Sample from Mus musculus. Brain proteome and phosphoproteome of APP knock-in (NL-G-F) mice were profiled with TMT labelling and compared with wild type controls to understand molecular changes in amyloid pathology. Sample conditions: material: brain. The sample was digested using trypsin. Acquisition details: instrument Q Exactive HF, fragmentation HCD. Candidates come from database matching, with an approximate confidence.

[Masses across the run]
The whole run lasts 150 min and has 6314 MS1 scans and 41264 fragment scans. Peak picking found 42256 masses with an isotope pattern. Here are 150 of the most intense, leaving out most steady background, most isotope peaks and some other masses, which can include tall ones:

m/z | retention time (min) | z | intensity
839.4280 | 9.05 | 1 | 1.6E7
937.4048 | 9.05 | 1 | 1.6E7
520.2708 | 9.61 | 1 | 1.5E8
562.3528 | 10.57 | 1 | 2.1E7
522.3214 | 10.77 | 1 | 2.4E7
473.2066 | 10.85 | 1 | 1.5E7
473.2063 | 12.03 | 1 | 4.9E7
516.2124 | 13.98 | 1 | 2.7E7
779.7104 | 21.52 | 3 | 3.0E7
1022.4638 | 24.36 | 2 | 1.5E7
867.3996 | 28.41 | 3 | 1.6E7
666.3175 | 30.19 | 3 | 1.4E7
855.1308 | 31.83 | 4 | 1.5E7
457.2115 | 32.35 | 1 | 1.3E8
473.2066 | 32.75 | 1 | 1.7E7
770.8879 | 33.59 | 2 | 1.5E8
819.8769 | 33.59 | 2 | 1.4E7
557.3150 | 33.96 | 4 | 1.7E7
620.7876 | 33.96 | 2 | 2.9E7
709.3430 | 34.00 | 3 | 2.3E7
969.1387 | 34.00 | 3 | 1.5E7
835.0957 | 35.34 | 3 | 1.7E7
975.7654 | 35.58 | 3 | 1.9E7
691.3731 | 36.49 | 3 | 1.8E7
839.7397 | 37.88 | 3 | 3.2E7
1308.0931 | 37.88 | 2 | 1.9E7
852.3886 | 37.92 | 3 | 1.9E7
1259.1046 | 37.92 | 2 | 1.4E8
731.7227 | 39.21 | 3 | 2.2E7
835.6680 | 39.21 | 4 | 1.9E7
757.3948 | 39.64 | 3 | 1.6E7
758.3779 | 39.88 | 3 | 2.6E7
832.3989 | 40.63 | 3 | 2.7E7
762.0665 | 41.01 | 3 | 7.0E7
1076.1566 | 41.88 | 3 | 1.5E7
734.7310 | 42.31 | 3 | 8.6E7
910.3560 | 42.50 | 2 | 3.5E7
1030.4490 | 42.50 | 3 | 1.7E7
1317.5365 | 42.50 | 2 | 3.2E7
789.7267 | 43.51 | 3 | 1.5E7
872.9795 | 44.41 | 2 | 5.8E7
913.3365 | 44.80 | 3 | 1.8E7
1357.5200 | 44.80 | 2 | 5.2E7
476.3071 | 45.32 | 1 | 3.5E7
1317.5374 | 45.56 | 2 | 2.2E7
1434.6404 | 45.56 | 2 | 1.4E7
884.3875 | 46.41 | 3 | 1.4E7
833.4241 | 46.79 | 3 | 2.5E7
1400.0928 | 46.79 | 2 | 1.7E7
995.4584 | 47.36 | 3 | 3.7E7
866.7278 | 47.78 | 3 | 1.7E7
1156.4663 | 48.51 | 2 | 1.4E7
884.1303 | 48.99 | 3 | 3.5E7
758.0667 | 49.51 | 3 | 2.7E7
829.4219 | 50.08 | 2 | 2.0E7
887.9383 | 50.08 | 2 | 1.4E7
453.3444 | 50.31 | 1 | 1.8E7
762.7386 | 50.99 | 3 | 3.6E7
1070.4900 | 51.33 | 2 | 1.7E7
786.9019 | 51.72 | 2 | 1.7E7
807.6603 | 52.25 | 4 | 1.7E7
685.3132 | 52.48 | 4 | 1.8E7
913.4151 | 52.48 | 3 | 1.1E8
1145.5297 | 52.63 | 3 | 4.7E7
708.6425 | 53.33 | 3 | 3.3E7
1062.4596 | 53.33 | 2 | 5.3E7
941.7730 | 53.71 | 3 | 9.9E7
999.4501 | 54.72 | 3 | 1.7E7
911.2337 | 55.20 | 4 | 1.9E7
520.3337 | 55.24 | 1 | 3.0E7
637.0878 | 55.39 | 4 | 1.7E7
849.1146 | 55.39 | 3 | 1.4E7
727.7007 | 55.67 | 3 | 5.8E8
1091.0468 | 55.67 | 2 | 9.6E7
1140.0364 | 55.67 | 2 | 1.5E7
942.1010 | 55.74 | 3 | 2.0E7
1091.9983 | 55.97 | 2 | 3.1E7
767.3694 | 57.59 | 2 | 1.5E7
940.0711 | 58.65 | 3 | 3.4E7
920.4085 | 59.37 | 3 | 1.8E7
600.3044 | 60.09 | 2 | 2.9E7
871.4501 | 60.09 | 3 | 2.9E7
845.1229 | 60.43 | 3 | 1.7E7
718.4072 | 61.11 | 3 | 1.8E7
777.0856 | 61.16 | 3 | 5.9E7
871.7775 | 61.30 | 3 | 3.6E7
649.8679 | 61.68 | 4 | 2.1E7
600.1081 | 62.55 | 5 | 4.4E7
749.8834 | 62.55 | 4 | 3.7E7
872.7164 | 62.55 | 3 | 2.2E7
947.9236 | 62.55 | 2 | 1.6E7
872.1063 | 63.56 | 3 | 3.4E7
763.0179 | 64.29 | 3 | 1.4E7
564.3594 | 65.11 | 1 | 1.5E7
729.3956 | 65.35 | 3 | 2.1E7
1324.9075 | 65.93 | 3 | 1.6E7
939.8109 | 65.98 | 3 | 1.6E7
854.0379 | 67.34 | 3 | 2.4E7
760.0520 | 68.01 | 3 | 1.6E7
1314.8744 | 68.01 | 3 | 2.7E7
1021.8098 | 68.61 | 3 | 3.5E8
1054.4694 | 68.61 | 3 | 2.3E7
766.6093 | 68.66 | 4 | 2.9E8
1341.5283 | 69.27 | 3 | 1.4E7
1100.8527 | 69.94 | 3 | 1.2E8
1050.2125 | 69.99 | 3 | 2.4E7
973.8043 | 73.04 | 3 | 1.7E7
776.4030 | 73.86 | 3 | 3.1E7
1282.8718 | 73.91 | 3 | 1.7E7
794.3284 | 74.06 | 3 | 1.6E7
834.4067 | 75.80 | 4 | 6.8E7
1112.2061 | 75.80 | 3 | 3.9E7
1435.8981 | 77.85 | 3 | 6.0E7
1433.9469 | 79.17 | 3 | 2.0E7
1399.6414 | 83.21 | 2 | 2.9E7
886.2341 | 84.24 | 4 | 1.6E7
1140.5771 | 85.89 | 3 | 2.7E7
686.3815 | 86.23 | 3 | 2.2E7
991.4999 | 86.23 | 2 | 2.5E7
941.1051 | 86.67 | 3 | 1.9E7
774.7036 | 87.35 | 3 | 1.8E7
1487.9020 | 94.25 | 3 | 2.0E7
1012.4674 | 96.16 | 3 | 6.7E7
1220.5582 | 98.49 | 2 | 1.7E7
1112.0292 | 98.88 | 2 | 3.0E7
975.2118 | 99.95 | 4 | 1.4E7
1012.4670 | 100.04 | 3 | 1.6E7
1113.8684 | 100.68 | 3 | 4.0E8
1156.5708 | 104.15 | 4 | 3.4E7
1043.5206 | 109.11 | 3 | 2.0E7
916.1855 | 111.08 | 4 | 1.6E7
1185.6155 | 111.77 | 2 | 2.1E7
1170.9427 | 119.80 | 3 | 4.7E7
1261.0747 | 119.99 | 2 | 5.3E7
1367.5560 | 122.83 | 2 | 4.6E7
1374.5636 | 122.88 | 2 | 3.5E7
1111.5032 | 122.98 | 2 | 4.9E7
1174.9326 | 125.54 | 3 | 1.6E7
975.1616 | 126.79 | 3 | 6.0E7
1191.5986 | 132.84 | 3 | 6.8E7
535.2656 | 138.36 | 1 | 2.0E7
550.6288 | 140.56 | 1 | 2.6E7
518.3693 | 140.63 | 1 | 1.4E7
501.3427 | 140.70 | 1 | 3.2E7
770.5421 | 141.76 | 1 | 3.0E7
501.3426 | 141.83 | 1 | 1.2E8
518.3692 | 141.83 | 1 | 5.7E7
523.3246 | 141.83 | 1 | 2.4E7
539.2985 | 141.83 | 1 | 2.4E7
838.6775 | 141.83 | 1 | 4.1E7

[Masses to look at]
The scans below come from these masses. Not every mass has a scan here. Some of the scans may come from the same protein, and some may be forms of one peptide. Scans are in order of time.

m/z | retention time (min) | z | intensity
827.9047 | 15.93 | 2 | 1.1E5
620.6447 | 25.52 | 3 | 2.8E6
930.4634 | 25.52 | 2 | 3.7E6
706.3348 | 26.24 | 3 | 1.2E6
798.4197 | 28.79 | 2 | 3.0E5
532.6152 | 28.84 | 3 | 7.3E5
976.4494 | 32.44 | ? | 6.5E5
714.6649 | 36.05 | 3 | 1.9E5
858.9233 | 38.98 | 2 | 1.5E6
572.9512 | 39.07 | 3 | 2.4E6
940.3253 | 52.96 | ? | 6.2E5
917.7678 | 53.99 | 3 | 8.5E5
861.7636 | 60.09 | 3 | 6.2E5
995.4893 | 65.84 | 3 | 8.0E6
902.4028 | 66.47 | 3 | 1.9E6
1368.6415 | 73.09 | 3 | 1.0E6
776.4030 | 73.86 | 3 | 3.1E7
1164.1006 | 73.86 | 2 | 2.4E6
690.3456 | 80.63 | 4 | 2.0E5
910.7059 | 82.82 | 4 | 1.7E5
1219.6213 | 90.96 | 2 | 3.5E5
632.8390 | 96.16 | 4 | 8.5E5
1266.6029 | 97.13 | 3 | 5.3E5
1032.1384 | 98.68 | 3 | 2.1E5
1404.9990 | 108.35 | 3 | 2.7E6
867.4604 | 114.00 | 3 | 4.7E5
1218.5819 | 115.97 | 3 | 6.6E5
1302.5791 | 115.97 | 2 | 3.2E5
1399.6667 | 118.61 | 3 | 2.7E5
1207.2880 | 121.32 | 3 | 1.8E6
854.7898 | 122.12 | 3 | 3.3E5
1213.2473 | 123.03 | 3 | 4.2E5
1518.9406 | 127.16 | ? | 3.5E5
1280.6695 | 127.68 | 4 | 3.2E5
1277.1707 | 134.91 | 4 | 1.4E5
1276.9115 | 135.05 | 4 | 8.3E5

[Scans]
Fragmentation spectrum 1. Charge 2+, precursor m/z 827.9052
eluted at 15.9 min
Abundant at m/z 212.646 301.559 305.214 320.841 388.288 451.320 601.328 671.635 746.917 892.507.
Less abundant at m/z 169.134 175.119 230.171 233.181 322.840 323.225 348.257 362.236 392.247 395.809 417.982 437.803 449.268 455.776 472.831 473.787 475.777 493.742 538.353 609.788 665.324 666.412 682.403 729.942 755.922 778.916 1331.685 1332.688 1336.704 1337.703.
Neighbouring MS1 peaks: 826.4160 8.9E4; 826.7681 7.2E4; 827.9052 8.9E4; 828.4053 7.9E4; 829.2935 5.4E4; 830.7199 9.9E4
First choice: [TMTpro]-SGM[Oxidation]S[Phospho]PEQSK[TMTpro]
How sure: 99%
Source protein: Serine/arginine repetitive matrix protein 2 (Srrm2, Q8BTI8)
Assignments: y1 at 451.32, y5 at 892.51, whole tag at 305.21, b1 at 392.25, y2 at 538.35, y3 at 666.41, b2 at 449.27, b4-H3PO4 at 665.32, precursor-H3PO4 2+ at 778.92

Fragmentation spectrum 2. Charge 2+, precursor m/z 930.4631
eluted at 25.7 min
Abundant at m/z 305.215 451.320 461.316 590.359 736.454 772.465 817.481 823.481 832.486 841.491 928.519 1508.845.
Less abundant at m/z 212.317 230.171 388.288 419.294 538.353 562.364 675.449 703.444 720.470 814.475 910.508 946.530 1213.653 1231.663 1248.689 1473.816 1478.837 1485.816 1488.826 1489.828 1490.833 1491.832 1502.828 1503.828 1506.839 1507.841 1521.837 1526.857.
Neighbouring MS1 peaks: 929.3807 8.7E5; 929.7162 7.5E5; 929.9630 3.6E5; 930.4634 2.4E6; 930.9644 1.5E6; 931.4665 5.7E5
First choice: [TMTpro]-REIS[Phospho]S[Phospho]SPTSK[TMTpro]
How sure: 55%
Lower-ranked matches: [TMTpro]-REIS[Phospho]SS[Phospho]PTSK[TMTpro] 25%; [TMTpro]-REISS[Phospho]S[Phospho]PTSK[TMTpro] 10%
The fragments leave the site open.
Source protein: Serine/arginine repetitive matrix protein 2 (Srrm2, Q8BTI8)
Assignments under the best match: y5 at 823.48, y4 at 736.45, y1 at 451.32, b1 at 461.32, b4-H3PO4 at 772.47, b2 at 590.36, whole tag at 305.22, y2 at 538.35, a3 at 675.45, b3 at 703.44, a2 at 562.36

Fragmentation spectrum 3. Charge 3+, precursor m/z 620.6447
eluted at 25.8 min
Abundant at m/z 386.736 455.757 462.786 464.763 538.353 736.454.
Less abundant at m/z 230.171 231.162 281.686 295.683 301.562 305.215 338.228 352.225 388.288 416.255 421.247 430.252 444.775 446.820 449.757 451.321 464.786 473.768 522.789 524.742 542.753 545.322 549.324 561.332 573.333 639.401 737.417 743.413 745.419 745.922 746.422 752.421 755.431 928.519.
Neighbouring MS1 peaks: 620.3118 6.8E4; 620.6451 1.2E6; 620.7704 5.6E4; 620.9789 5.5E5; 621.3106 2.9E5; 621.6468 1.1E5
First choice: [TMTpro]-REIS[Phospho]SS[Phospho]PTSK[TMTpro]
How sure: 90%
Lower-ranked matches: [TMTpro]-REISS[Phospho]S[Phospho]PTSK[TMTpro] 5%
The fragments leave the site open.
Source protein: Serine/arginine repetitive matrix protein 2 (Srrm2, Q8BTI8)
Assignments under the best match: b4-H3PO4 2+ at 386.74, y4 at 736.45, y2 at 538.35, b2 2+ at 295.68, y1 at 451.32, y3 at 639.40, whole tag at 305.22, b1 2+ at 231.16, b2-NH3 at 573.33, b3 2+ at 352.23, b5-H3PO4 2+ at 430.25

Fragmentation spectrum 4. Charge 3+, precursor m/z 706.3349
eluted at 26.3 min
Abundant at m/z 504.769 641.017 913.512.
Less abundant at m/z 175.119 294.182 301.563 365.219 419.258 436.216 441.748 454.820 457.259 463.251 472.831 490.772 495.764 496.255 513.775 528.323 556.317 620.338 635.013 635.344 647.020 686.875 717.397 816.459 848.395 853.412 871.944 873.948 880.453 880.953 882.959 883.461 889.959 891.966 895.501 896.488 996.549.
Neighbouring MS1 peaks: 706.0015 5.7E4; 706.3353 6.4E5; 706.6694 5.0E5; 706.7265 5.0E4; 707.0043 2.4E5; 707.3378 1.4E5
First choice: [TMTpro]-NHS[Phospho]GSRT[Phospho]PPVALSSSR
How sure: 65%
Lower-ranked matches: [TMTpro]-NHSGS[Phospho]RT[Phospho]PPVALSSSR 35%
The fragments leave the site open.
Source protein: Serine/arginine repetitive matrix protein 2 (Srrm2, Q8BTI8)
Assignments under the best match: y9 at 913.51, y8 at 816.46, y1 at 175.12, b1 at 419.26, b6-H3PO4 2+ at 463.25, y9-H2O at 895.50, y6 at 620.34, y9-NH3 at 896.49, y10-H3PO4 at 996.55, b2 at 556.32, y9 2+ at 457.26, int PPVA at 365.22, y4 at 436.22, int PPV at 294.18, a2 at 528.32

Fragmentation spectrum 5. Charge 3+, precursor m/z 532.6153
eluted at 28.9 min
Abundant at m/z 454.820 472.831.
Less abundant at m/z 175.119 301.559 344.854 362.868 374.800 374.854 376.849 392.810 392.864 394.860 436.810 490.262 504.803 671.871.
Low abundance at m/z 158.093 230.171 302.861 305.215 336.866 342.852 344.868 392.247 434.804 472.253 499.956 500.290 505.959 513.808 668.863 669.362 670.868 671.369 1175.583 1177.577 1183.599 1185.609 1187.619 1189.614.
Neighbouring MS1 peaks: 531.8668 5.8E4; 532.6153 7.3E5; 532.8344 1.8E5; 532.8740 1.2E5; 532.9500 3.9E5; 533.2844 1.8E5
First choice: [TMTpro]-SK[TMTpro]S[Phospho]DLSDR
How sure: 85%
Source protein: Protein FAM110B (Fam110b, Q8C739)
Assignments: y1 at 175.12, y4 at 490.26, b4-H3PO4 2+ at 504.80, y1-NH3 at 158.09, y4-H2O at 472.25, whole tag at 305.22, precursor-H3PO4 3+ isotope at 500.29, precursor-H3PO4 3+ at 499.96, b1 at 392.25

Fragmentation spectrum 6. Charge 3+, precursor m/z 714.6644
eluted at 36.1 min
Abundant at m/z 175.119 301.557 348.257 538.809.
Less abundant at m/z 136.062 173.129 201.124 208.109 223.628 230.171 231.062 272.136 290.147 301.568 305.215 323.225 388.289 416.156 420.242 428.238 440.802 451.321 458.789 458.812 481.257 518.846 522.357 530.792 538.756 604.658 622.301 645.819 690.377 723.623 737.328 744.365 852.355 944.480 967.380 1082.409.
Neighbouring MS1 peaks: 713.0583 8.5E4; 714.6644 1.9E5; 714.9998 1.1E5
First choice: [TMTpro]-DSDDDDDVTVTVDRDR
How sure: 99%
Source protein: Syntaxin-1A (Stx1a, O35526)
Assignments: y1 at 175.12, b7 at 1082.41, whole tag at 305.22, y9 2+ at 530.79, y3-H2O at 428.24, y3 2+ at 223.63, b1 at 420.24, b3 at 622.30, b5 at 852.36, b4 at 737.33, y2 at 290.15, b6 at 967.38, y2-H2O at 272.14, y8-NH3 at 944.48, y6-NH3 at 744.37, y8 2+ at 481.26, y11 2+ at 645.82

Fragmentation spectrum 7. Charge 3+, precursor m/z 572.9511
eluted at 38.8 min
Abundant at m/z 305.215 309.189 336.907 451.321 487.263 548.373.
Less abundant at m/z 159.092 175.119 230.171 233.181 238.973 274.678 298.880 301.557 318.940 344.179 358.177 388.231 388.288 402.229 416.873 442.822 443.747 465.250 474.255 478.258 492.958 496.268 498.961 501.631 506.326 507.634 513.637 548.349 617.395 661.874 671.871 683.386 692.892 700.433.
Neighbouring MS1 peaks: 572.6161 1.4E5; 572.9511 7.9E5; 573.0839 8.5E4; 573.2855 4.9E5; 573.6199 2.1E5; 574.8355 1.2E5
First choice: [TMTpro]-SRS[Phospho]WTS[Phospho]PK[TMTpro]
How sure: 95%
Source protein: Serine/arginine-rich splicing factor 10 (Srsf10, Q9R0U0)
Assignments: y2 at 548.37, b3-H3PO4 2+ at 309.19, y1 at 451.32, whole tag at 305.22, b4-H3PO4 2+ at 402.23, b2 2+ at 274.68, immonium W at 159.09, y3-H3PO4 at 617.40, b2 at 548.35, b3 2+ at 358.18

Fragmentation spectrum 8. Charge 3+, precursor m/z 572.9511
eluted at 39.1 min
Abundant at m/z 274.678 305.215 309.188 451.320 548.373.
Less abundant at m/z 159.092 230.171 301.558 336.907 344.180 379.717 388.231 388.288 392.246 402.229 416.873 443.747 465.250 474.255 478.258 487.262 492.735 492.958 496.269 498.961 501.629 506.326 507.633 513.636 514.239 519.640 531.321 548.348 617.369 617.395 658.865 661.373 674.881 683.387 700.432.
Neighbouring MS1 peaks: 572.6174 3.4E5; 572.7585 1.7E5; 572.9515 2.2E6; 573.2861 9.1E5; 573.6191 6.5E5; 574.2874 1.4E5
The same precursor as scan 7 and at about the same time. Recurring here: that scan's b2, b2 2+, y1 and y2.
First choice: [TMTpro]-SRS[Phospho]WTS[Phospho]PK[TMTpro]
How sure: 70%
Lower-ranked matches: [TMTpro]-SRS[Phospho]WT[Phospho]SPK[TMTpro] 30%
The fragments leave the site open.
Source protein: Serine/arginine-rich splicing factor 10 (Srsf10, Q9R0U0)
Assignments under the best match: y2 at 548.37, b3-H3PO4 2+ at 309.19, y1 at 451.32, b2 2+ at 274.68, whole tag at 305.22, y3-H3PO4 at 617.40, b4-H3PO4 2+ at 402.23, b2 at 548.35, b5-H2O 2+ at 492.74, b3-H3PO4 at 617.37, b1 at 392.25, immonium W at 159.09, b2-NH3 at 531.32

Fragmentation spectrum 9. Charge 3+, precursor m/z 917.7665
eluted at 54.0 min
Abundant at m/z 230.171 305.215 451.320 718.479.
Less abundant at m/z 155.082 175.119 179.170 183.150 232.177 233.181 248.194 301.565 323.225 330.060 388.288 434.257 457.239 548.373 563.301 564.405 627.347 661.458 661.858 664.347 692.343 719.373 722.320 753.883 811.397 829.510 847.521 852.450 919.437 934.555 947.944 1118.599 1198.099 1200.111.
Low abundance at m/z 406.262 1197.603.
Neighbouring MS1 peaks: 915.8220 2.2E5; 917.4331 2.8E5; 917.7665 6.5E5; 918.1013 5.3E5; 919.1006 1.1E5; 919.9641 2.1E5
First choice: [TMTpro]-EEEK[TMTpro]ES[Phospho]DS[Phospho]DSEGPIK[TMTpro]
How sure: 90%
Lower-ranked matches: [TMTpro]-EEEK[TMTpro]ES[Phospho]DSDS[Phospho]EGPIK[TMTpro] 5%
The fragments leave the site open.
Source protein: Phosphatase and actin regulator 4 (Phactr4, Q501J7)
Assignments under the best match: y1 at 451.32, y4 at 718.48, whole tag at 305.22, b1 at 434.26, y3 at 661.46, y6 at 934.56, b7-H3PO4 2+ at 719.37, b2 at 563.30, b3 at 692.34, b5 2+ at 627.35, y8-H3PO4 at 1118.60, a3 at 664.35, y2 at 564.41, b6-H3PO4 2+ at 661.86, int GP at 155.08, y5-H2O at 829.51, y5 at 847.52, a1 at 406.26

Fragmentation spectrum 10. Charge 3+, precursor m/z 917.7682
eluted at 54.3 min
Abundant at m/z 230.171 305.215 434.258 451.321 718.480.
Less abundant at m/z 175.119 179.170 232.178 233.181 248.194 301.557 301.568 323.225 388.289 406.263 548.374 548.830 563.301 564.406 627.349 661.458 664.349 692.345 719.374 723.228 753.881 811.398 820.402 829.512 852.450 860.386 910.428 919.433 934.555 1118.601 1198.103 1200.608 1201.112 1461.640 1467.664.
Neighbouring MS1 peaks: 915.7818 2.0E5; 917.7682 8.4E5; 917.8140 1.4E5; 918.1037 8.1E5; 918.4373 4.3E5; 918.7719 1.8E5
The same precursor as scan 9 and at about the same time. Shared peaks include scan 9's b2, b3, b5 2+, y1, y2, y3, y4 and y6.
First choice: [TMTpro]-EEEK[TMTpro]ES[Phospho]DS[Phospho]DSEGPIK[TMTpro]
How sure: 95%
Source protein: Phosphatase and actin regulator 4 (Phactr4, Q501J7)
Assignments: y1 at 451.32, y4 at 718.48, whole tag at 305.22, b1 at 434.26, y6 at 934.56, y3 at 661.46, b7-H3PO4 2+ at 719.37, b2 at 563.30, b3 at 692.35, b5 2+ at 627.35, a3 at 664.35, y5-H2O at 829.51, y2 at 564.41, b9-H3PO4 2+ at 860.39, a1 at 406.26, y8-H3PO4 at 1118.60

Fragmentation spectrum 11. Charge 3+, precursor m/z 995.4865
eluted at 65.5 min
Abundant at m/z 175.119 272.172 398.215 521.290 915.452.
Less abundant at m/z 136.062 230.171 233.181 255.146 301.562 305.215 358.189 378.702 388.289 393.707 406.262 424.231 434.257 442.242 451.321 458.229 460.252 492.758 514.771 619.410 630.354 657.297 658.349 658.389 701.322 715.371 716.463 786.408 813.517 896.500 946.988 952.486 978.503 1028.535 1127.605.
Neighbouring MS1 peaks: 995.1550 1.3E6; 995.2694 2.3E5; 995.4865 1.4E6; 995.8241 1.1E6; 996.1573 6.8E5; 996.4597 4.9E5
First choice: [TMTpro]-SSTWSMTAHATTYEAAPTS[Phospho]APK[TMTpro]
How sure: 25%
Lower-ranked matches: [TMTpro]-SS[Phospho]TWSMTAHATTYEAAPTSAPK[TMTpro] 10%; [TMTpro]-SSTWS[Phospho]MTAHATTYEAAPTSAPK[TMTpro] 10%; [TMTpro]-SST[Phospho]WSMTAHATTYEAAPTSAPK[TMTpro] 5%
The fragments leave the site open.
Source protein: Netrin receptor DCC (Dcc, P70211), if the peptide is right
Assignments under the best match: whole tag at 305.22, y1 at 451.32, y4 at 786.41, y6 2+ at 492.76, y4 2+ at 393.71, y3 at 619.41

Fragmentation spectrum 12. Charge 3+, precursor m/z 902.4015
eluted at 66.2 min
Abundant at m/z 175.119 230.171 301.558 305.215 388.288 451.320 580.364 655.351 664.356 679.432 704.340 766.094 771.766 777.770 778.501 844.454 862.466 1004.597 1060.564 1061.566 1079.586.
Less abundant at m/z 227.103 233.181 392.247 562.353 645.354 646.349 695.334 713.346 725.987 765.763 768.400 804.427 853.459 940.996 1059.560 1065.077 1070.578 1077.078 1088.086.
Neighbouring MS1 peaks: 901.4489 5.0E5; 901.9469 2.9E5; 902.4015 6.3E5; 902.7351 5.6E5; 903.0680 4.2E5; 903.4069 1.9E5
First choice: [TMTpro]-SSRRS[Phospho]S[Phospho]S[Phospho]ELS[Phospho]PEVVEK[TMTpro]
How sure: 25%
Lower-ranked matches: [TMTpro]-SS[Phospho]RRSS[Phospho]S[Phospho]ELS[Phospho]PEVVEK[TMTpro] 20%; [TMTpro]-SS[Phospho]RRS[Phospho]SS[Phospho]ELS[Phospho]PEVVEK[TMTpro] 15%; [TMTpro]-SS[Phospho]RRS[Phospho]S[Phospho]SELS[Phospho]PEVVEK[TMTpro] 10%
The fragments leave the site open.
Source protein: Serine/arginine repetitive matrix protein 2 (Srrm2, Q8BTI8), if the peptide is right
Assignments under the best match: y1 at 451.32, y2 at 580.36, whole tag at 305.22, y3 at 679.43, y6 at 1004.60, y4 at 778.50, b1 at 392.25, y2-H2O at 562.35

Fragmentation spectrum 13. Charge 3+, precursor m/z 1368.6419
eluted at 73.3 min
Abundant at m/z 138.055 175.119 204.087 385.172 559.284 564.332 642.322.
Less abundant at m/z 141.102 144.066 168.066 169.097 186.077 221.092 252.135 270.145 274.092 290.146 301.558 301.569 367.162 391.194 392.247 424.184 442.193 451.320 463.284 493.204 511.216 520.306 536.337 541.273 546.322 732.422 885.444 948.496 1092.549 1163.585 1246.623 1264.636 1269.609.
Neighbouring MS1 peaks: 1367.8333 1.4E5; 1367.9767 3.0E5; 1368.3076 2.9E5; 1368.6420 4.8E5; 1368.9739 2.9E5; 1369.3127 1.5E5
First choice: [TMTpro]-SATPATDGSATPATDGSVTPATDGSITPATDGSVT[Phospho]PATDR isolated at M+2
How sure: 85%
Source protein: CaM kinase-like vesicle-associated protein (Camkv, Q3UHL1)
Assignments: y5 at 559.28, b3 at 564.33, y1 at 175.12, int PATD at 385.17, y6-H3PO4 at 642.32, int ATP at 270.15, int PA at 169.10, b2 at 463.28, y9-H3PO4 at 885.44, b5 at 732.42, b1 at 392.25, int ATP-H2O at 252.14, b7 at 948.50, y13-H3PO4 at 1269.61, b11 at 1264.64, int PA-CO at 141.10, int PATDG at 442.19, b10 at 1163.59, y3 at 391.19, y2 at 290.15, b11-H2O at 1246.62, b3-H2O at 546.32, b9 at 1092.55, a3 at 536.34, y5-H2O at 541.27

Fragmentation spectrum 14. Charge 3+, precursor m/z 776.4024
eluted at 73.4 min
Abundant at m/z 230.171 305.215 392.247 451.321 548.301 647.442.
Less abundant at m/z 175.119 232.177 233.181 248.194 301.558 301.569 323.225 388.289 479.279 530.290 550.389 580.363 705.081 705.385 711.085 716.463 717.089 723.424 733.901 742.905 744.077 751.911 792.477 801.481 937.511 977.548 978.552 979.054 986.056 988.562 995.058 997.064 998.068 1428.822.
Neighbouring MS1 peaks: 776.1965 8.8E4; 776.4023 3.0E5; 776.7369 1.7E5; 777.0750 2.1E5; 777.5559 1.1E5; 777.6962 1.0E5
First choice: [TMTpro]-SSS[Phospho]PVTELTARS[Phospho]PVK[TMTpro]
How sure: 85%
Lower-ranked matches: [TMTpro]-SSS[Phospho]PVT[Phospho]ELTARSPVK[TMTpro] 5%
The fragments leave the site open.
Source protein: Serine/arginine repetitive matrix protein 2 (Srrm2, Q8BTI8)
Assignments under the best match: y1 at 451.32, b3-H3PO4 at 548.30, y3 at 647.44, whole tag at 305.22, b1 at 392.25, y12-H3PO4 2+ at 792.48, b2 at 479.28, y4-H3PO4 at 716.46, y2 at 550.39

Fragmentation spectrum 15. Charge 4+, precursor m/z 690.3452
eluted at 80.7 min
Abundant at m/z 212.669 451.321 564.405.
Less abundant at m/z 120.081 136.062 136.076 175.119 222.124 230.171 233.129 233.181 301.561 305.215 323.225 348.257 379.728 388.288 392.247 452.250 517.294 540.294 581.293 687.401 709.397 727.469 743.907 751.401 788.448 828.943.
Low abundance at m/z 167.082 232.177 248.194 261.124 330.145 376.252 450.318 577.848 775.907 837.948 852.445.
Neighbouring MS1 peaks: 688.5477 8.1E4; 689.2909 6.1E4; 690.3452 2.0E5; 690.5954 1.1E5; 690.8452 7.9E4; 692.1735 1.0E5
First choice: [TMTpro]-M[Oxidation]ELGTPLRHS[Phospho]GSTS[Phospho]PYLK[TMTpro]
How sure: 25%
Lower-ranked matches: [TMTpro]-M[Oxidation]ELGTPLRHSGS[Phospho]TS[Phospho]PYLK[TMTpro] 20%; [TMTpro]-M[Oxidation]ELGTPLRHSGST[Phospho]S[Phospho]PYLK[TMTpro] 20%; [TMTpro]-M[Oxidation]ELGTPLRHS[Phospho]GS[Phospho]TSPYLK[TMTpro] 5%
The fragments leave the site open.
Source protein: Serine/arginine repetitive matrix protein 2 (Srrm2, Q8BTI8), if the peptide is right
Assignments under the best match: y1 at 451.32, y2 at 564.41, b2 at 581.29, whole tag at 305.22, y3 at 727.47, int PY-CO at 233.13, b2-CH4SO at 517.29, immonium Y at 136.08, b5-CH4SO at 788.45, b4-CH4SO at 687.40, b4 at 751.40, b1 at 452.25, int PY at 261.12, b5 at 852.45

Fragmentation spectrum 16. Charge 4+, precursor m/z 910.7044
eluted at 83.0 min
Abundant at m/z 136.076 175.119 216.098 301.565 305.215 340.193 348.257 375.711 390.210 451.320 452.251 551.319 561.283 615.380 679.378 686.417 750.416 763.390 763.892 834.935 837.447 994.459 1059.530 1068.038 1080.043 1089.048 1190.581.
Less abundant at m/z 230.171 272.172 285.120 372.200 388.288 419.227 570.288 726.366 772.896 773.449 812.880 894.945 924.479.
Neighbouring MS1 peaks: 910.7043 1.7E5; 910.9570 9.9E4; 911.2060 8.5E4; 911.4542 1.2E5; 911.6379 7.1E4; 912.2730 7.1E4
First choice: [TMTpro]-M[Oxidation]VQASSQSLLPPAQDRPRS[Phospho]PVPSAFSDQSR
How sure: 90%
Source protein: Serine/arginine repetitive matrix protein 2 (Srrm2, Q8BTI8)
Assignments: b3 at 679.38, b1 at 452.25, y20-H3PO4 2+ at 1089.05, b4 at 750.42, y3 at 390.21, b5 at 837.45, b2 at 551.32, b3-CH4SO at 615.38, y1 at 175.12, whole tag at 305.22, y11 at 1190.58, b4-CH4SO at 686.42, y9 at 994.46, y15-H3PO4 2+ at 834.94, b5-CH4SO at 773.45, b6 at 924.48, y3-H2O at 372.20

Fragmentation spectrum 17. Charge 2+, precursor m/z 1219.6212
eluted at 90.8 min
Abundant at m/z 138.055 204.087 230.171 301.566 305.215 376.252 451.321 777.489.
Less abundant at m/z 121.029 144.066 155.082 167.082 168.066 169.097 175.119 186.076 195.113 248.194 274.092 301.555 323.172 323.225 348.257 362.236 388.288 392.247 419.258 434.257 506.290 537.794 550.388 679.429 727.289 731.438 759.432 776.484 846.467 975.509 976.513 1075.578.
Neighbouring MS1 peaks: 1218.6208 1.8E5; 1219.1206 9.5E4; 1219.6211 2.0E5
First choice: [TMTpro]-NSGPVSEVNTGFS[Phospho]PEVK[TMTpro] isolated at M+2
How sure: 85%
Lower-ranked matches: [TMTpro]-NSGPVSEVNT[Phospho]GFSPEVK[TMTpro] isolated at M+2 15%
The fragments leave the site open.
Source protein: Serine/arginine repetitive matrix protein 2 (Srrm2, Q8BTI8)
Assignments under the best match: y1 at 451.32, whole tag at 305.22, y4 isotope at 777.49, b1 at 419.26, y4 at 776.48, a5 at 731.44, y2 at 550.39, b5 at 759.43, b7 isotope at 976.51, b7 at 975.51, y3 at 679.43, b2 at 506.29, b6 at 846.47

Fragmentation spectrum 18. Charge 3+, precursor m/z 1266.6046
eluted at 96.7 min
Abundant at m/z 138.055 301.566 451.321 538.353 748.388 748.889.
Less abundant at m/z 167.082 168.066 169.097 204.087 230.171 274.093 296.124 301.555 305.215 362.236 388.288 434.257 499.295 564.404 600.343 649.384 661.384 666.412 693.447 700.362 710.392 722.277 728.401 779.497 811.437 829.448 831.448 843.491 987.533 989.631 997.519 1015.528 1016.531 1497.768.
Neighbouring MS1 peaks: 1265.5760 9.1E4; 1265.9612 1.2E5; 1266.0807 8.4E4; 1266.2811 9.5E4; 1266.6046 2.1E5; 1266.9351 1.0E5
First choice: [TMTpro]-GHTQTWPDTSS[Phospho]PEVM[Oxidation]QTQVES[Phospho]PLLQSK[TMTpro] isolated at M+2
How sure: 50%
Lower-ranked matches: [TMTpro]-GHTQTWPDTS[Phospho]SPEVM[Oxidation]QTQVES[Phospho]PLLQSK[TMTpro] isolated at M+2 15%; [TMTpro]-GHTQTWPDT[Phospho]SSPEVM[Oxidation]QTQVES[Phospho]PLLQSK[TMTpro] isolated at M+2 10%; [TMTpro]-GHTQTWPDTSSPEVM[Oxidation]QT[Phospho]QVES[Phospho]PLLQSK[TMTpro] isolated at M+2 5%
The fragments leave the site open.
Source protein: Serine/arginine repetitive matrix protein 2 (Srrm2, Q8BTI8), if the peptide is right
Assignments under the best match: y1 at 451.32, y10-NH3 2+ isotope at 748.89, y2 at 538.35, y10-NH3 2+ at 748.39, b4 at 728.40, y3 at 666.41, y4 at 779.50, b6-H2O at 997.52, b6 isotope at 1016.53, b5-H2O at 811.44, b6 at 1015.53, y6 at 989.63, y3-NH3 at 649.38, whole tag at 305.22, b5 at 829.45, b3 at 600.34, b2 at 499.30, a6 at 987.53, b1 at 362.24, b4-H2O at 710.39

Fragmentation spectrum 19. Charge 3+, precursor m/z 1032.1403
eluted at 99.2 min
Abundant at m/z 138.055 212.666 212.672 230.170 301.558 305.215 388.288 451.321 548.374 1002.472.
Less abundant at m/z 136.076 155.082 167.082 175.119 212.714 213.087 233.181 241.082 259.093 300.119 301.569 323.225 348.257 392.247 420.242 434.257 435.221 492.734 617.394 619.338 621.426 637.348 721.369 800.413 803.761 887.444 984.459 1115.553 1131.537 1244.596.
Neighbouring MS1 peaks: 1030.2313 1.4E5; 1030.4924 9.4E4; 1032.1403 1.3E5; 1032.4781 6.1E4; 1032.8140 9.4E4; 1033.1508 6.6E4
First choice: [TMTpro]-SASSYSDIEEIATPDSSAPS[Phospho]S[Phospho]PK[TMTpro]
How sure: 30%
Lower-ranked matches: [TMTpro]-SASSYSDIEEIAT[Phospho]PDSSAPSS[Phospho]PK[TMTpro] 20%; [TMTpro]-SASSYSDIEEIATPDS[Phospho]SAPSS[Phospho]PK[TMTpro] 20%; [TMTpro]-SASSYSDIEEIATPDSS[Phospho]APSS[Phospho]PK[TMTpro] 15%
The fragments leave the site open.
Source protein: Neuron navigator 1 (Nav1, Q8CH77)
Assignments under the best match: y1 at 451.32, y2 at 548.37, b7 at 1002.47, whole tag at 305.22, immonium Y at 136.08, b1 at 392.25, b4 at 637.35, y3-H3PO4 at 617.39, b6 at 887.44, b4-H2O at 619.34, b5 at 800.41, b8 at 1115.55, b9 at 1244.60, int PDS at 300.12, b7-H2O at 984.46

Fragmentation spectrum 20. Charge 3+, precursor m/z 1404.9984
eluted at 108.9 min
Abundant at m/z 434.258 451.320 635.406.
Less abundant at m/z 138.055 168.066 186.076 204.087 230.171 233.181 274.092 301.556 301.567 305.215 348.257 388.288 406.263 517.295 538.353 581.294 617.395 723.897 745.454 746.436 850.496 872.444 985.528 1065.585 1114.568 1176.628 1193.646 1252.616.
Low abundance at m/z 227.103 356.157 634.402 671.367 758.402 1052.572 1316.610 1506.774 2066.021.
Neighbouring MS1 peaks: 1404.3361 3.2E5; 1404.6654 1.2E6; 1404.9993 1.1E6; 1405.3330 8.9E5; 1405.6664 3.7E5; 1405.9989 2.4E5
First choice: [TMTpro]-EM[Oxidation]PGS[Phospho]NIESS[Phospho]PEVEERPAVLSALDQSQSQPSK[TMTpro] isolated at M+2
How sure: 35%
Lower-ranked matches: [TMTpro]-EM[Oxidation]PGSNIESS[Phospho]PEVEERPAVLS[Phospho]ALDQSQSQPSK[TMTpro] isolated at M+2 15%; [TMTpro]-EM[Oxidation]PGS[Phospho]NIESSPEVEERPAVLS[Phospho]ALDQSQSQPSK[TMTpro] isolated at M+2 15%; [TMTpro]-EM[Oxidation]PGSNIES[Phospho]S[Phospho]PEVEERPAVLSALDQSQSQPSK[TMTpro] isolated at M+2 10%
The fragments leave the site open.
Source protein: Serine/arginine repetitive matrix protein 2 (Srrm2, Q8BTI8), if the peptide is right
Assignments under the best match: y3 at 635.41, b1 at 434.26, y1 at 451.32, b2-CH4SO at 517.30, b2 at 581.29, a1 at 406.26, whole tag at 305.22, y5 at 850.50, y4-NH3 at 746.44, y2 at 538.35, y8 at 1193.65, y8-NH3 at 1176.63, y3-H2O at 617.40, y7 at 1065.59, y4-H2O at 745.45, int PE at 227.10, b4-CH4SO at 671.37

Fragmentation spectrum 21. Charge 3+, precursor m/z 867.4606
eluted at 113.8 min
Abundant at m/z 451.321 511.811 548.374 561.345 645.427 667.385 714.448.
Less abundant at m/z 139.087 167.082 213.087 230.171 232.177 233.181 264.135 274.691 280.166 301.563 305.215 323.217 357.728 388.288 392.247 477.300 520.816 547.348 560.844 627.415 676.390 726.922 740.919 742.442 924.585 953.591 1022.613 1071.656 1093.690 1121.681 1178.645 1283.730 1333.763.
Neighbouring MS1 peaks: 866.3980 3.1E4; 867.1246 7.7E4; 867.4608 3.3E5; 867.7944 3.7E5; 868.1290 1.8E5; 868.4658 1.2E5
First choice: [TMTpro]-SK[TMTpro]ES[Phospho]VPDFPLS[Phospho]PPK[TMTpro]
How sure: 99%
Source protein: Stathmin (Stmn1, P54227)
Assignments: y3 at 645.43, y2 at 548.37, y1 at 451.32, b7-H3PO4 2+ at 667.39, b4-H3PO4 2+ at 511.81, b5-H3PO4 2+ at 561.35, y4-H3PO4 at 714.45, y4-H3PO4 2+ at 357.73, whole tag at 305.22, b8-H3PO4 2+ at 740.92, b3 2+ at 477.30, y6-H3PO4 at 924.59, b4-H3PO4 at 1022.61, b5-H3PO4 at 1121.68, b7-H3PO4 at 1333.76, y7-H3PO4 at 1071.66, y2 2+ at 274.69, b1 at 392.25, y3 2+ at 323.22, int PD at 213.09, b3 at 953.59, y9-H3PO4 at 1283.73, y3-H2O at 627.42

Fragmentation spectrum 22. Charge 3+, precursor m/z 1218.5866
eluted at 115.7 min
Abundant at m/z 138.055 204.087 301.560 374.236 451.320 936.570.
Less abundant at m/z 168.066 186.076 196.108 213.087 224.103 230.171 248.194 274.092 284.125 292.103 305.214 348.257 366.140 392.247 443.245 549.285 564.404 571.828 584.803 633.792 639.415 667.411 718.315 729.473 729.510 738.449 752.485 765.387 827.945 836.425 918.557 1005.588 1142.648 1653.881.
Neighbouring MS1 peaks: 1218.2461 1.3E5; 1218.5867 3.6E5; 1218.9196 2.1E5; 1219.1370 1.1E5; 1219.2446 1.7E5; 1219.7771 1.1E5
First choice: [TMTpro]-S[Phospho]PPVAM[Oxidation]ETASTGMAAVPDALDHS[Phospho]PSSTLK[TMTpro] isolated at M+1
How sure: 90%
Source protein: Reticulon-1 (Rtn1, Q8K0T0)
Assignments: y1 at 451.32, y6 at 936.57, whole tag at 305.21, b4-H3PO4 at 667.41, b5-H3PO4 at 738.45, y2 at 564.40, y13-H3PO4 at 1653.88, y8-H3PO4 2+ at 571.83, y8-H3PO4 at 1142.65, int PDA at 284.13, b4 at 765.39, y7-H3PO4 at 1005.59, y4 at 752.49, b5 at 836.43, y6-H2O at 918.56

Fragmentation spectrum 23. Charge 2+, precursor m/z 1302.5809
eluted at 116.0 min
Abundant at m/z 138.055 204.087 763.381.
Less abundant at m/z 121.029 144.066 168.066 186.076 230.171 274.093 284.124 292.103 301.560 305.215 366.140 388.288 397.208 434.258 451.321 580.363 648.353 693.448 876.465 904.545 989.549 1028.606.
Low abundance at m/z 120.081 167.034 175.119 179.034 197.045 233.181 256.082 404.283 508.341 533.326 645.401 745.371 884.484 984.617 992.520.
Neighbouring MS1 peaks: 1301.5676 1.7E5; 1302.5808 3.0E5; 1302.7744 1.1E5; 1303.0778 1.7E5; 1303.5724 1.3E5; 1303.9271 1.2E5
First choice: [TMTpro]-EVDDILGEGS[Phospho]DDS[Phospho]DIEK[TMTpro]
How sure: 99%
Source protein: RNA polymerase II subunit A C-terminal domain phosphatase (Ctdp1, Q7TSG2)
Assignments: b4 at 763.38, y1 at 451.32, whole tag at 305.22, b1 at 434.26, b5 at 876.47, b3 at 648.35, y3 at 693.45, y2 at 580.36, b6 at 989.55, b2 at 533.33, y6-H3PO4 at 992.52, b4-H2O at 745.37

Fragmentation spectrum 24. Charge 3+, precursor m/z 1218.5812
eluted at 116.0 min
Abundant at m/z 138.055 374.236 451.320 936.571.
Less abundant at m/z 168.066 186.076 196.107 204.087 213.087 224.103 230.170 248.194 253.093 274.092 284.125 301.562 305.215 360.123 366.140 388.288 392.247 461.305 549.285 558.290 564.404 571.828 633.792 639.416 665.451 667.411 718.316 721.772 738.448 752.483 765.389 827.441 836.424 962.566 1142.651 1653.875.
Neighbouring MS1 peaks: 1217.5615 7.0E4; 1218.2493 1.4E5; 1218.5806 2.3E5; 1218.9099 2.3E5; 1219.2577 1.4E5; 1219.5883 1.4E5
First choice: [TMTpro]-S[Phospho]PPVAM[Oxidation]ETASTGMAAVPDALDHS[Phospho]PSSTLK[TMTpro] isolated at M+1
How sure: 90%
Source protein: Reticulon-1 (Rtn1, Q8K0T0)
Assignments: y1 at 451.32, y6 at 936.57, b4-H3PO4 at 667.41, b5-H3PO4 at 738.45, whole tag at 305.22, y2 at 564.40, b4 at 765.39, y8-H3PO4 at 1142.65, y13-H3PO4 2+ at 827.44, y13-H3PO4 at 1653.88, y4 at 752.48, b5 at 836.42, y8-H3PO4 2+ at 571.83, int PDA at 284.13, y3 at 665.45

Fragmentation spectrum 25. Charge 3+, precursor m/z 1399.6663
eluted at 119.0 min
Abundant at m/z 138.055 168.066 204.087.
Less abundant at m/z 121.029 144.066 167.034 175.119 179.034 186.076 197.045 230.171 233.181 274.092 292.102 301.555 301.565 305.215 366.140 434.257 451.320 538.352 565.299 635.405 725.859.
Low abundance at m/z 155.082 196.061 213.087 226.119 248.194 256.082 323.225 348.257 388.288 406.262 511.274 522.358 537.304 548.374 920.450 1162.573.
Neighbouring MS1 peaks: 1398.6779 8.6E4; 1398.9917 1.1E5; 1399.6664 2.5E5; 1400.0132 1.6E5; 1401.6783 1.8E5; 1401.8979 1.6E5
First choice: [TMTpro]-EMPGSNIESS[Phospho]PEVEERPAVLSALDQSQS[Phospho]QPSK[TMTpro] isolated at M+2
How sure: 15%
Lower-ranked matches: [TMTpro]-EMPGSNIESS[Phospho]PEVEERPAVLSALDQS[Phospho]QSQPSK[TMTpro] isolated at M+2 15%; [TMTpro]-EMPGSNIESS[Phospho]PEVEERPAVLS[Phospho]ALDQSQSQPSK[TMTpro] isolated at M+2 5%
The fragments leave the site open.
Source protein: Serine/arginine repetitive matrix protein 2 (Srrm2, Q8BTI8), if the peptide is right
Assignments under the best match: y1 at 451.32, b1 at 434.26, y3 at 635.41, b2 at 565.30, whole tag at 305.22, y2 at 538.35, a1 at 406.26, a2 at 537.30, b6 at 920.45, b8 at 1162.57

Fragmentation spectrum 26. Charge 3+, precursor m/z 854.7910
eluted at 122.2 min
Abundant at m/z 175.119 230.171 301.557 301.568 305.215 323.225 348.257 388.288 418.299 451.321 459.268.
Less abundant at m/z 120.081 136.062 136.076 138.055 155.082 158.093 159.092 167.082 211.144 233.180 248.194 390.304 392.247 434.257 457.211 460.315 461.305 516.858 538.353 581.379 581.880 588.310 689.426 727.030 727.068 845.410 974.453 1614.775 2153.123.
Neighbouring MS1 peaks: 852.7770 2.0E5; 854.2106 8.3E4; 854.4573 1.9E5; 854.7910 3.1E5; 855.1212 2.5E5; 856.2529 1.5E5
First choice: [TMTpro]-LK[TMTpro]S[Phospho]IEQSIEQEEGLNR isolated at M+1
How sure: 98%
Source protein: Syntaxin-1A (Stx1a, O35526)
Assignments: whole tag at 305.22, y1 at 175.12, y4 at 459.27, b1 at 418.30, a1 at 390.30, b3-H3PO4 2+ at 460.32, y5 at 588.31, y7 at 845.41, b5-H3PO4 2+ isotope at 581.88, b5-H3PO4 2+ at 581.38, y8 at 974.45, b4-H3PO4 2+ at 516.86, y1-NH3 at 158.09

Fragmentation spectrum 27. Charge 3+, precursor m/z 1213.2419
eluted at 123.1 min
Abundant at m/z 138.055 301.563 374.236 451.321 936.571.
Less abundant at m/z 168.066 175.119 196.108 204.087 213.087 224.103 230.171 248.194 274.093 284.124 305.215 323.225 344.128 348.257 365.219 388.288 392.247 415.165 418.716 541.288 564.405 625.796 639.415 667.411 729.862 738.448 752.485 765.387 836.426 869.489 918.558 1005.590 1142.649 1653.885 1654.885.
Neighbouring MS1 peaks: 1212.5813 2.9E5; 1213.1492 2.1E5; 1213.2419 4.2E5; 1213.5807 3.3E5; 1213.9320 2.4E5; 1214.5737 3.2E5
First choice: [TMTpro]-S[Phospho]PPVAMETASTGMAAVPDALDHS[Phospho]PSSTLK[TMTpro] isolated at M+1
How sure: 90%
Source protein: Reticulon-1 (Rtn1, Q8K0T0)
Assignments: y1 at 451.32, y6 at 936.57, whole tag at 305.22, b5-H3PO4 at 738.45, b4-H3PO4 at 667.41, y2 at 564.41, b4 at 765.39, b5 at 836.43, y13-H3PO4 isotope at 1654.89, b6-H3PO4 at 869.49, y4 at 752.49, y13-H3PO4 at 1653.89, int PDA at 284.12, y8-H3PO4 at 1142.65, int PPVA at 365.22, y7-H3PO4 at 1005.59, y6-H2O at 918.56

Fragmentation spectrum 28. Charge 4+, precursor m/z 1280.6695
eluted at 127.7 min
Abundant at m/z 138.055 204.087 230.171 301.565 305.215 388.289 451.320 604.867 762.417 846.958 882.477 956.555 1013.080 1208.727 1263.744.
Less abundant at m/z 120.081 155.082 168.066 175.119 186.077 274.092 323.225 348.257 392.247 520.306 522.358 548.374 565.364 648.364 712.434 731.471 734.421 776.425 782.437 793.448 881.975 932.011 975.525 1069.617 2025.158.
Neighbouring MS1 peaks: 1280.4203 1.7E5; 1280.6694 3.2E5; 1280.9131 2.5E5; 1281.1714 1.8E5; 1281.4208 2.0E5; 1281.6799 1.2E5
First choice: [TMTpro]-SQQQK[TMTpro]PEEEAVSSSQS[Phospho]PTATEIPGPLGSGLM[Oxidation]PPLPFFNK[TMTpro]
How sure: 50%
Lower-ranked matches: [TMTpro]-SQQQK[TMTpro]PEEEAVSSSQSPTATEIPGPLGS[Phospho]GLM[Oxidation]PPLPFFNK[TMTpro] 10%; [TMTpro]-SQQQK[TMTpro]PEEEAVSSS[Phospho]QSPTATEIPGPLGSGLM[Oxidation]PPLPFFNK[TMTpro] 10%; [TMTpro]-SQQQK[TMTpro]PEEEAVSSSQSPTAT[Phospho]EIPGPLGSGLM[Oxidation]PPLPFFNK[TMTpro] 5%
The fragments leave the site open.
Source protein: Reticulon-1 (Rtn1, Q8K0T0), if the peptide is right
Assignments under the best match: y8 at 1263.74, y1 at 451.32, b10 2+ at 882.48, whole tag at 305.22, y5 at 956.56, b9 2+ at 846.96, b5 at 1208.73, b5 2+ at 604.87, b11 2+ at 932.01, y17-CH4SO at 2025.16, b1 at 392.25, b8 2+ at 782.44, b4 at 776.43, y2 at 565.36, y3 at 712.43, b3 at 648.36, immonium F at 120.08, b2 at 520.31, int PG at 155.08, b12 2+ at 975.53

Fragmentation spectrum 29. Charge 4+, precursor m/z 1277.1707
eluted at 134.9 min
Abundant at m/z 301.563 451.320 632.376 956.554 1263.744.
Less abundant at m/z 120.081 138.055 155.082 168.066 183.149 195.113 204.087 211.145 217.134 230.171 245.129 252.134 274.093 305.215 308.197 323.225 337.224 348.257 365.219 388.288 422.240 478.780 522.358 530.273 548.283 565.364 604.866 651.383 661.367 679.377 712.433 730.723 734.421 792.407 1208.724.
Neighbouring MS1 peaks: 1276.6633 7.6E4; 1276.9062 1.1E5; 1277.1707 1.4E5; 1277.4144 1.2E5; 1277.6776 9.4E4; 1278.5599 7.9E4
First choice: [TMTpro]-SQQQK[TMTpro]PEEEAVSSSQS[Phospho]PTATEIPGPLGSGLMPPLPFFNK[TMTpro] isolated at M+2
How sure: 25%
Lower-ranked matches: [TMTpro]-SQQQK[TMTpro]PEEEAVS[Phospho]SSQSPTATEIPGPLGSGLMPPLPFFNK[TMTpro] isolated at M+2 5%; [TMTpro]-SQQQK[TMTpro]PEEEAVSS[Phospho]SQSPTATEIPGPLGSGLMPPLPFFNK[TMTpro] isolated at M+2 5%; [TMTpro]-SQQQK[TMTpro]PEEEAVSSS[Phospho]QSPTATEIPGPLGSGLMPPLPFFNK[TMTpro] isolated at M+2 5%
The fragments leave the site open.
Source protein: Reticulon-1 (Rtn1, Q8K0T0), if the peptide is right
Assignments under the best match: y8 2+ at 632.38, y5 at 956.55, y1 at 451.32, y8 at 1263.74, y2 at 565.36, y3 at 712.43, int PPL at 308.20, whole tag at 305.22, int IP-CO at 183.15, y5 2+ at 478.78, int PG at 155.08, int PF-CO at 217.13, int PF at 245.13, int IPGP at 365.22, int PP at 195.11, int IP at 211.15, b5 2+ at 604.87, b5 at 1208.72, immonium F at 120.08, int PGPLG at 422.24, int PGP at 252.13

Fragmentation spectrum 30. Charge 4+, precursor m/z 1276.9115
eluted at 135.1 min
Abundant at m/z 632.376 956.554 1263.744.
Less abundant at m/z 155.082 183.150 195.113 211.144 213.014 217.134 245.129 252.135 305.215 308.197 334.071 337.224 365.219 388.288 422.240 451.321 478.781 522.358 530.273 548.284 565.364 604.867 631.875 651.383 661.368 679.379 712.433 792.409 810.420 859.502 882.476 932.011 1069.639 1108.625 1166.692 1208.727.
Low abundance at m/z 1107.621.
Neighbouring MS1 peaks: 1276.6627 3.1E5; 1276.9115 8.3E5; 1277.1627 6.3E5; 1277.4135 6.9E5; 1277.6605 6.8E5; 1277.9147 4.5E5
First choice: [TMTpro]-SQQQK[TMTpro]PEEEAVSSSQS[Phospho]PTATEIPGPLGSGLMPPLPFFNK[TMTpro] isolated at M+1
How sure: 40%
Lower-ranked matches: [TMTpro]-SQQQK[TMTpro]PEEEAVSSSQSPTATEIPGPLGS[Phospho]GLMPPLPFFNK[TMTpro] isolated at M+1 10%; [TMTpro]-SQQQK[TMTpro]PEEEAVSSS[Phospho]QSPTATEIPGPLGSGLMPPLPFFNK[TMTpro] isolated at M+1 10%; [TMTpro]-SQQQK[TMTpro]PEEEAVSS[Phospho]SQSPTATEIPGPLGSGLMPPLPFFNK[TMTpro] isolated at M+1 10%
The fragments leave the site open.
Source protein: Reticulon-1 (Rtn1, Q8K0T0), if the peptide is right
Assignments under the best match: y8 2+ at 632.38, y5 at 956.55, y8 at 1263.74, y1 at 451.32, int PPL at 308.20, y3 at 712.43, y2 at 565.36, y5 2+ at 478.78, int IP-CO at 183.15, int PF-CO at 217.13, int IPGP at 365.22, b5 at 1208.73, int PF at 245.13, int PG at 155.08, int PP at 195.11, whole tag at 305.22, int PGP at 252.14, b5 2+ at 604.87, int IP at 211.14, y7 at 1166.69, b10 2+ at 882.48, b11 2+ at 932.01, int PGPLG at 422.24, y4 at 859.50, y6 at 1069.64

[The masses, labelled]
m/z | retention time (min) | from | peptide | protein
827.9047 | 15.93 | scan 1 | [TMTpro]-SGM[Oxidation]S[Phospho]PEQSK[TMTpro] | Srrm2
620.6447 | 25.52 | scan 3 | [TMTpro]-REIS[Phospho]SS[Phospho]PTSK[TMTpro] (site uncertain) | Srrm2
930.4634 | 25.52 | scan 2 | [TMTpro]-REIS[Phospho]S[Phospho]SPTSK[TMTpro] (site uncertain) | Srrm2
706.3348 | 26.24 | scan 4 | [TMTpro]-NHS[Phospho]GSRT[Phospho]PPVALSSSR (site uncertain) | Srrm2
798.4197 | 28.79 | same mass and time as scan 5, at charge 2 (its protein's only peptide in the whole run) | [TMTpro]-SK[TMTpro]S[Phospho]DLSDR | Fam110b (rests on one peptide)
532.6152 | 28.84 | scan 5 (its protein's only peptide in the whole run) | [TMTpro]-SK[TMTpro]S[Phospho]DLSDR | Fam110b (rests on one peptide)
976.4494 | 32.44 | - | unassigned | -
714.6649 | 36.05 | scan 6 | [TMTpro]-DSDDDDDVTVTVDRDR | Stx1a
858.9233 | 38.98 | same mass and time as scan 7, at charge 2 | [TMTpro]-SRS[Phospho]WTS[Phospho]PK[TMTpro] | Srsf10
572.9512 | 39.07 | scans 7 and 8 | [TMTpro]-SRS[Phospho]WTS[Phospho]PK[TMTpro] | Srsf10
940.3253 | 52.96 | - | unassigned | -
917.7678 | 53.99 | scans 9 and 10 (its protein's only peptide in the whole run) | [TMTpro]-EEEK[TMTpro]ES[Phospho]DS[Phospho]DSEGPIK[TMTpro] | Phactr4 (rests on one peptide)
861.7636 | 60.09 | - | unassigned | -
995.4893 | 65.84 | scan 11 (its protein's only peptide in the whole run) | [TMTpro]-SSTWSMTAHATTYEAAPTS[Phospho]APK[TMTpro] (only a guess) | Dcc, if the peptide is right (rests on one peptide)
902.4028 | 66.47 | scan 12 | [TMTpro]-SSRRS[Phospho]S[Phospho]S[Phospho]ELS[Phospho]PEVVEK[TMTpro] (only a guess) | Srrm2, if the peptide is right
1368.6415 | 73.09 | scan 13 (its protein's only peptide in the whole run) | [TMTpro]-SATPATDGSATPATDGSVTPATDGSITPATDGSVT[Phospho]PATDR isolated at M+2 | Camkv (rests on one peptide)
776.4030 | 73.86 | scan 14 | [TMTpro]-SSS[Phospho]PVTELTARS[Phospho]PVK[TMTpro] (site uncertain) | Srrm2
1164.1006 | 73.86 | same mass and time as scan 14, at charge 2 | [TMTpro]-SSS[Phospho]PVTELTARS[Phospho]PVK[TMTpro] (site uncertain) | Srrm2
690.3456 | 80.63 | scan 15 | [TMTpro]-M[Oxidation]ELGTPLRHS[Phospho]GSTS[Phospho]PYLK[TMTpro] (only a guess) | Srrm2, if the peptide is right
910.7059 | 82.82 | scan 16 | [TMTpro]-M[Oxidation]VQASSQSLLPPAQDRPRS[Phospho]PVPSAFSDQSR | Srrm2
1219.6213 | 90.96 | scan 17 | [TMTpro]-NSGPVSEVNTGFS[Phospho]PEVK[TMTpro] isolated at M+2 (site uncertain) | Srrm2
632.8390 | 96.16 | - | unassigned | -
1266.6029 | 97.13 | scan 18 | [TMTpro]-GHTQTWPDTSS[Phospho]PEVM[Oxidation]QTQVES[Phospho]PLLQSK[TMTpro] isolated at M+2 (only a guess) | Srrm2, if the peptide is right
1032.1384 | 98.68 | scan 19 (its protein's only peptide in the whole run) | [TMTpro]-SASSYSDIEEIATPDSSAPS[Phospho]S[Phospho]PK[TMTpro] (site uncertain) | Nav1 (rests on one peptide)
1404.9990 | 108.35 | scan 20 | [TMTpro]-EM[Oxidation]PGS[Phospho]NIESS[Phospho]PEVEERPAVLSALDQSQSQPSK[TMTpro] isolated at M+2 (only a guess) | Srrm2, if the peptide is right
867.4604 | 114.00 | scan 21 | [TMTpro]-SK[TMTpro]ES[Phospho]VPDFPLS[Phospho]PPK[TMTpro] | Stmn1
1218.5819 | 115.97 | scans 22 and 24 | [TMTpro]-S[Phospho]PPVAM[Oxidation]ETASTGMAAVPDALDHS[Phospho]PSSTLK[TMTpro] isolated at M+1 | Rtn1
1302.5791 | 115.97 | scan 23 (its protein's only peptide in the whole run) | [TMTpro]-EVDDILGEGS[Phospho]DDS[Phospho]DIEK[TMTpro] | Ctdp1 (rests on one peptide)
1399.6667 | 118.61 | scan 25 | [TMTpro]-EMPGSNIESS[Phospho]PEVEERPAVLSALDQSQS[Phospho]QPSK[TMTpro] isolated at M+2 (only a guess) | Srrm2, if the peptide is right
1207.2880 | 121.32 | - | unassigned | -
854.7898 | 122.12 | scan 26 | [TMTpro]-LK[TMTpro]S[Phospho]IEQSIEQEEGLNR isolated at M+1 | Stx1a
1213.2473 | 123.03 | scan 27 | [TMTpro]-S[Phospho]PPVAMETASTGMAAVPDALDHS[Phospho]PSSTLK[TMTpro] isolated at M+1 | Rtn1
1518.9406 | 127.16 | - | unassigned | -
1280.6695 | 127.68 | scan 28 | [TMTpro]-SQQQK[TMTpro]PEEEAVSSSQS[Phospho]PTATEIPGPLGSGLM[Oxidation]PPLPFFNK[TMTpro] (only a guess) | Rtn1, if the peptide is right
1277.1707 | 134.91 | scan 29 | [TMTpro]-SQQQK[TMTpro]PEEEAVSSSQS[Phospho]PTATEIPGPLGSGLMPPLPFFNK[TMTpro] isolated at M+2 (only a guess) | Rtn1, if the peptide is right
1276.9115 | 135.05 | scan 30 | [TMTpro]-SQQQK[TMTpro]PEEEAVSSSQS[Phospho]PTATEIPGPLGSGLMPPLPFFNK[TMTpro] isolated at M+1 (only a guess) | Rtn1, if the peptide is right

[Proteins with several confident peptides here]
- Scans 1, 2, 3, 4, 14, 16 and 17: 6 peptides of Serine/arginine repetitive matrix protein 2 (Srrm2, Q8BTI8). These scans cover residues 449-458, 1066-1080, 1094-1102, 1293-1309, 2050-2065 and 2386-2415 of its 2703 residues. Scans 12, 15, 18, 20 and 25 may belong here too.
- Scans 6 and 26: 2 peptides of Syntaxin-1A (Stx1a, O35526). These scans cover residues 13-28 and 93-108 of its 288 residues.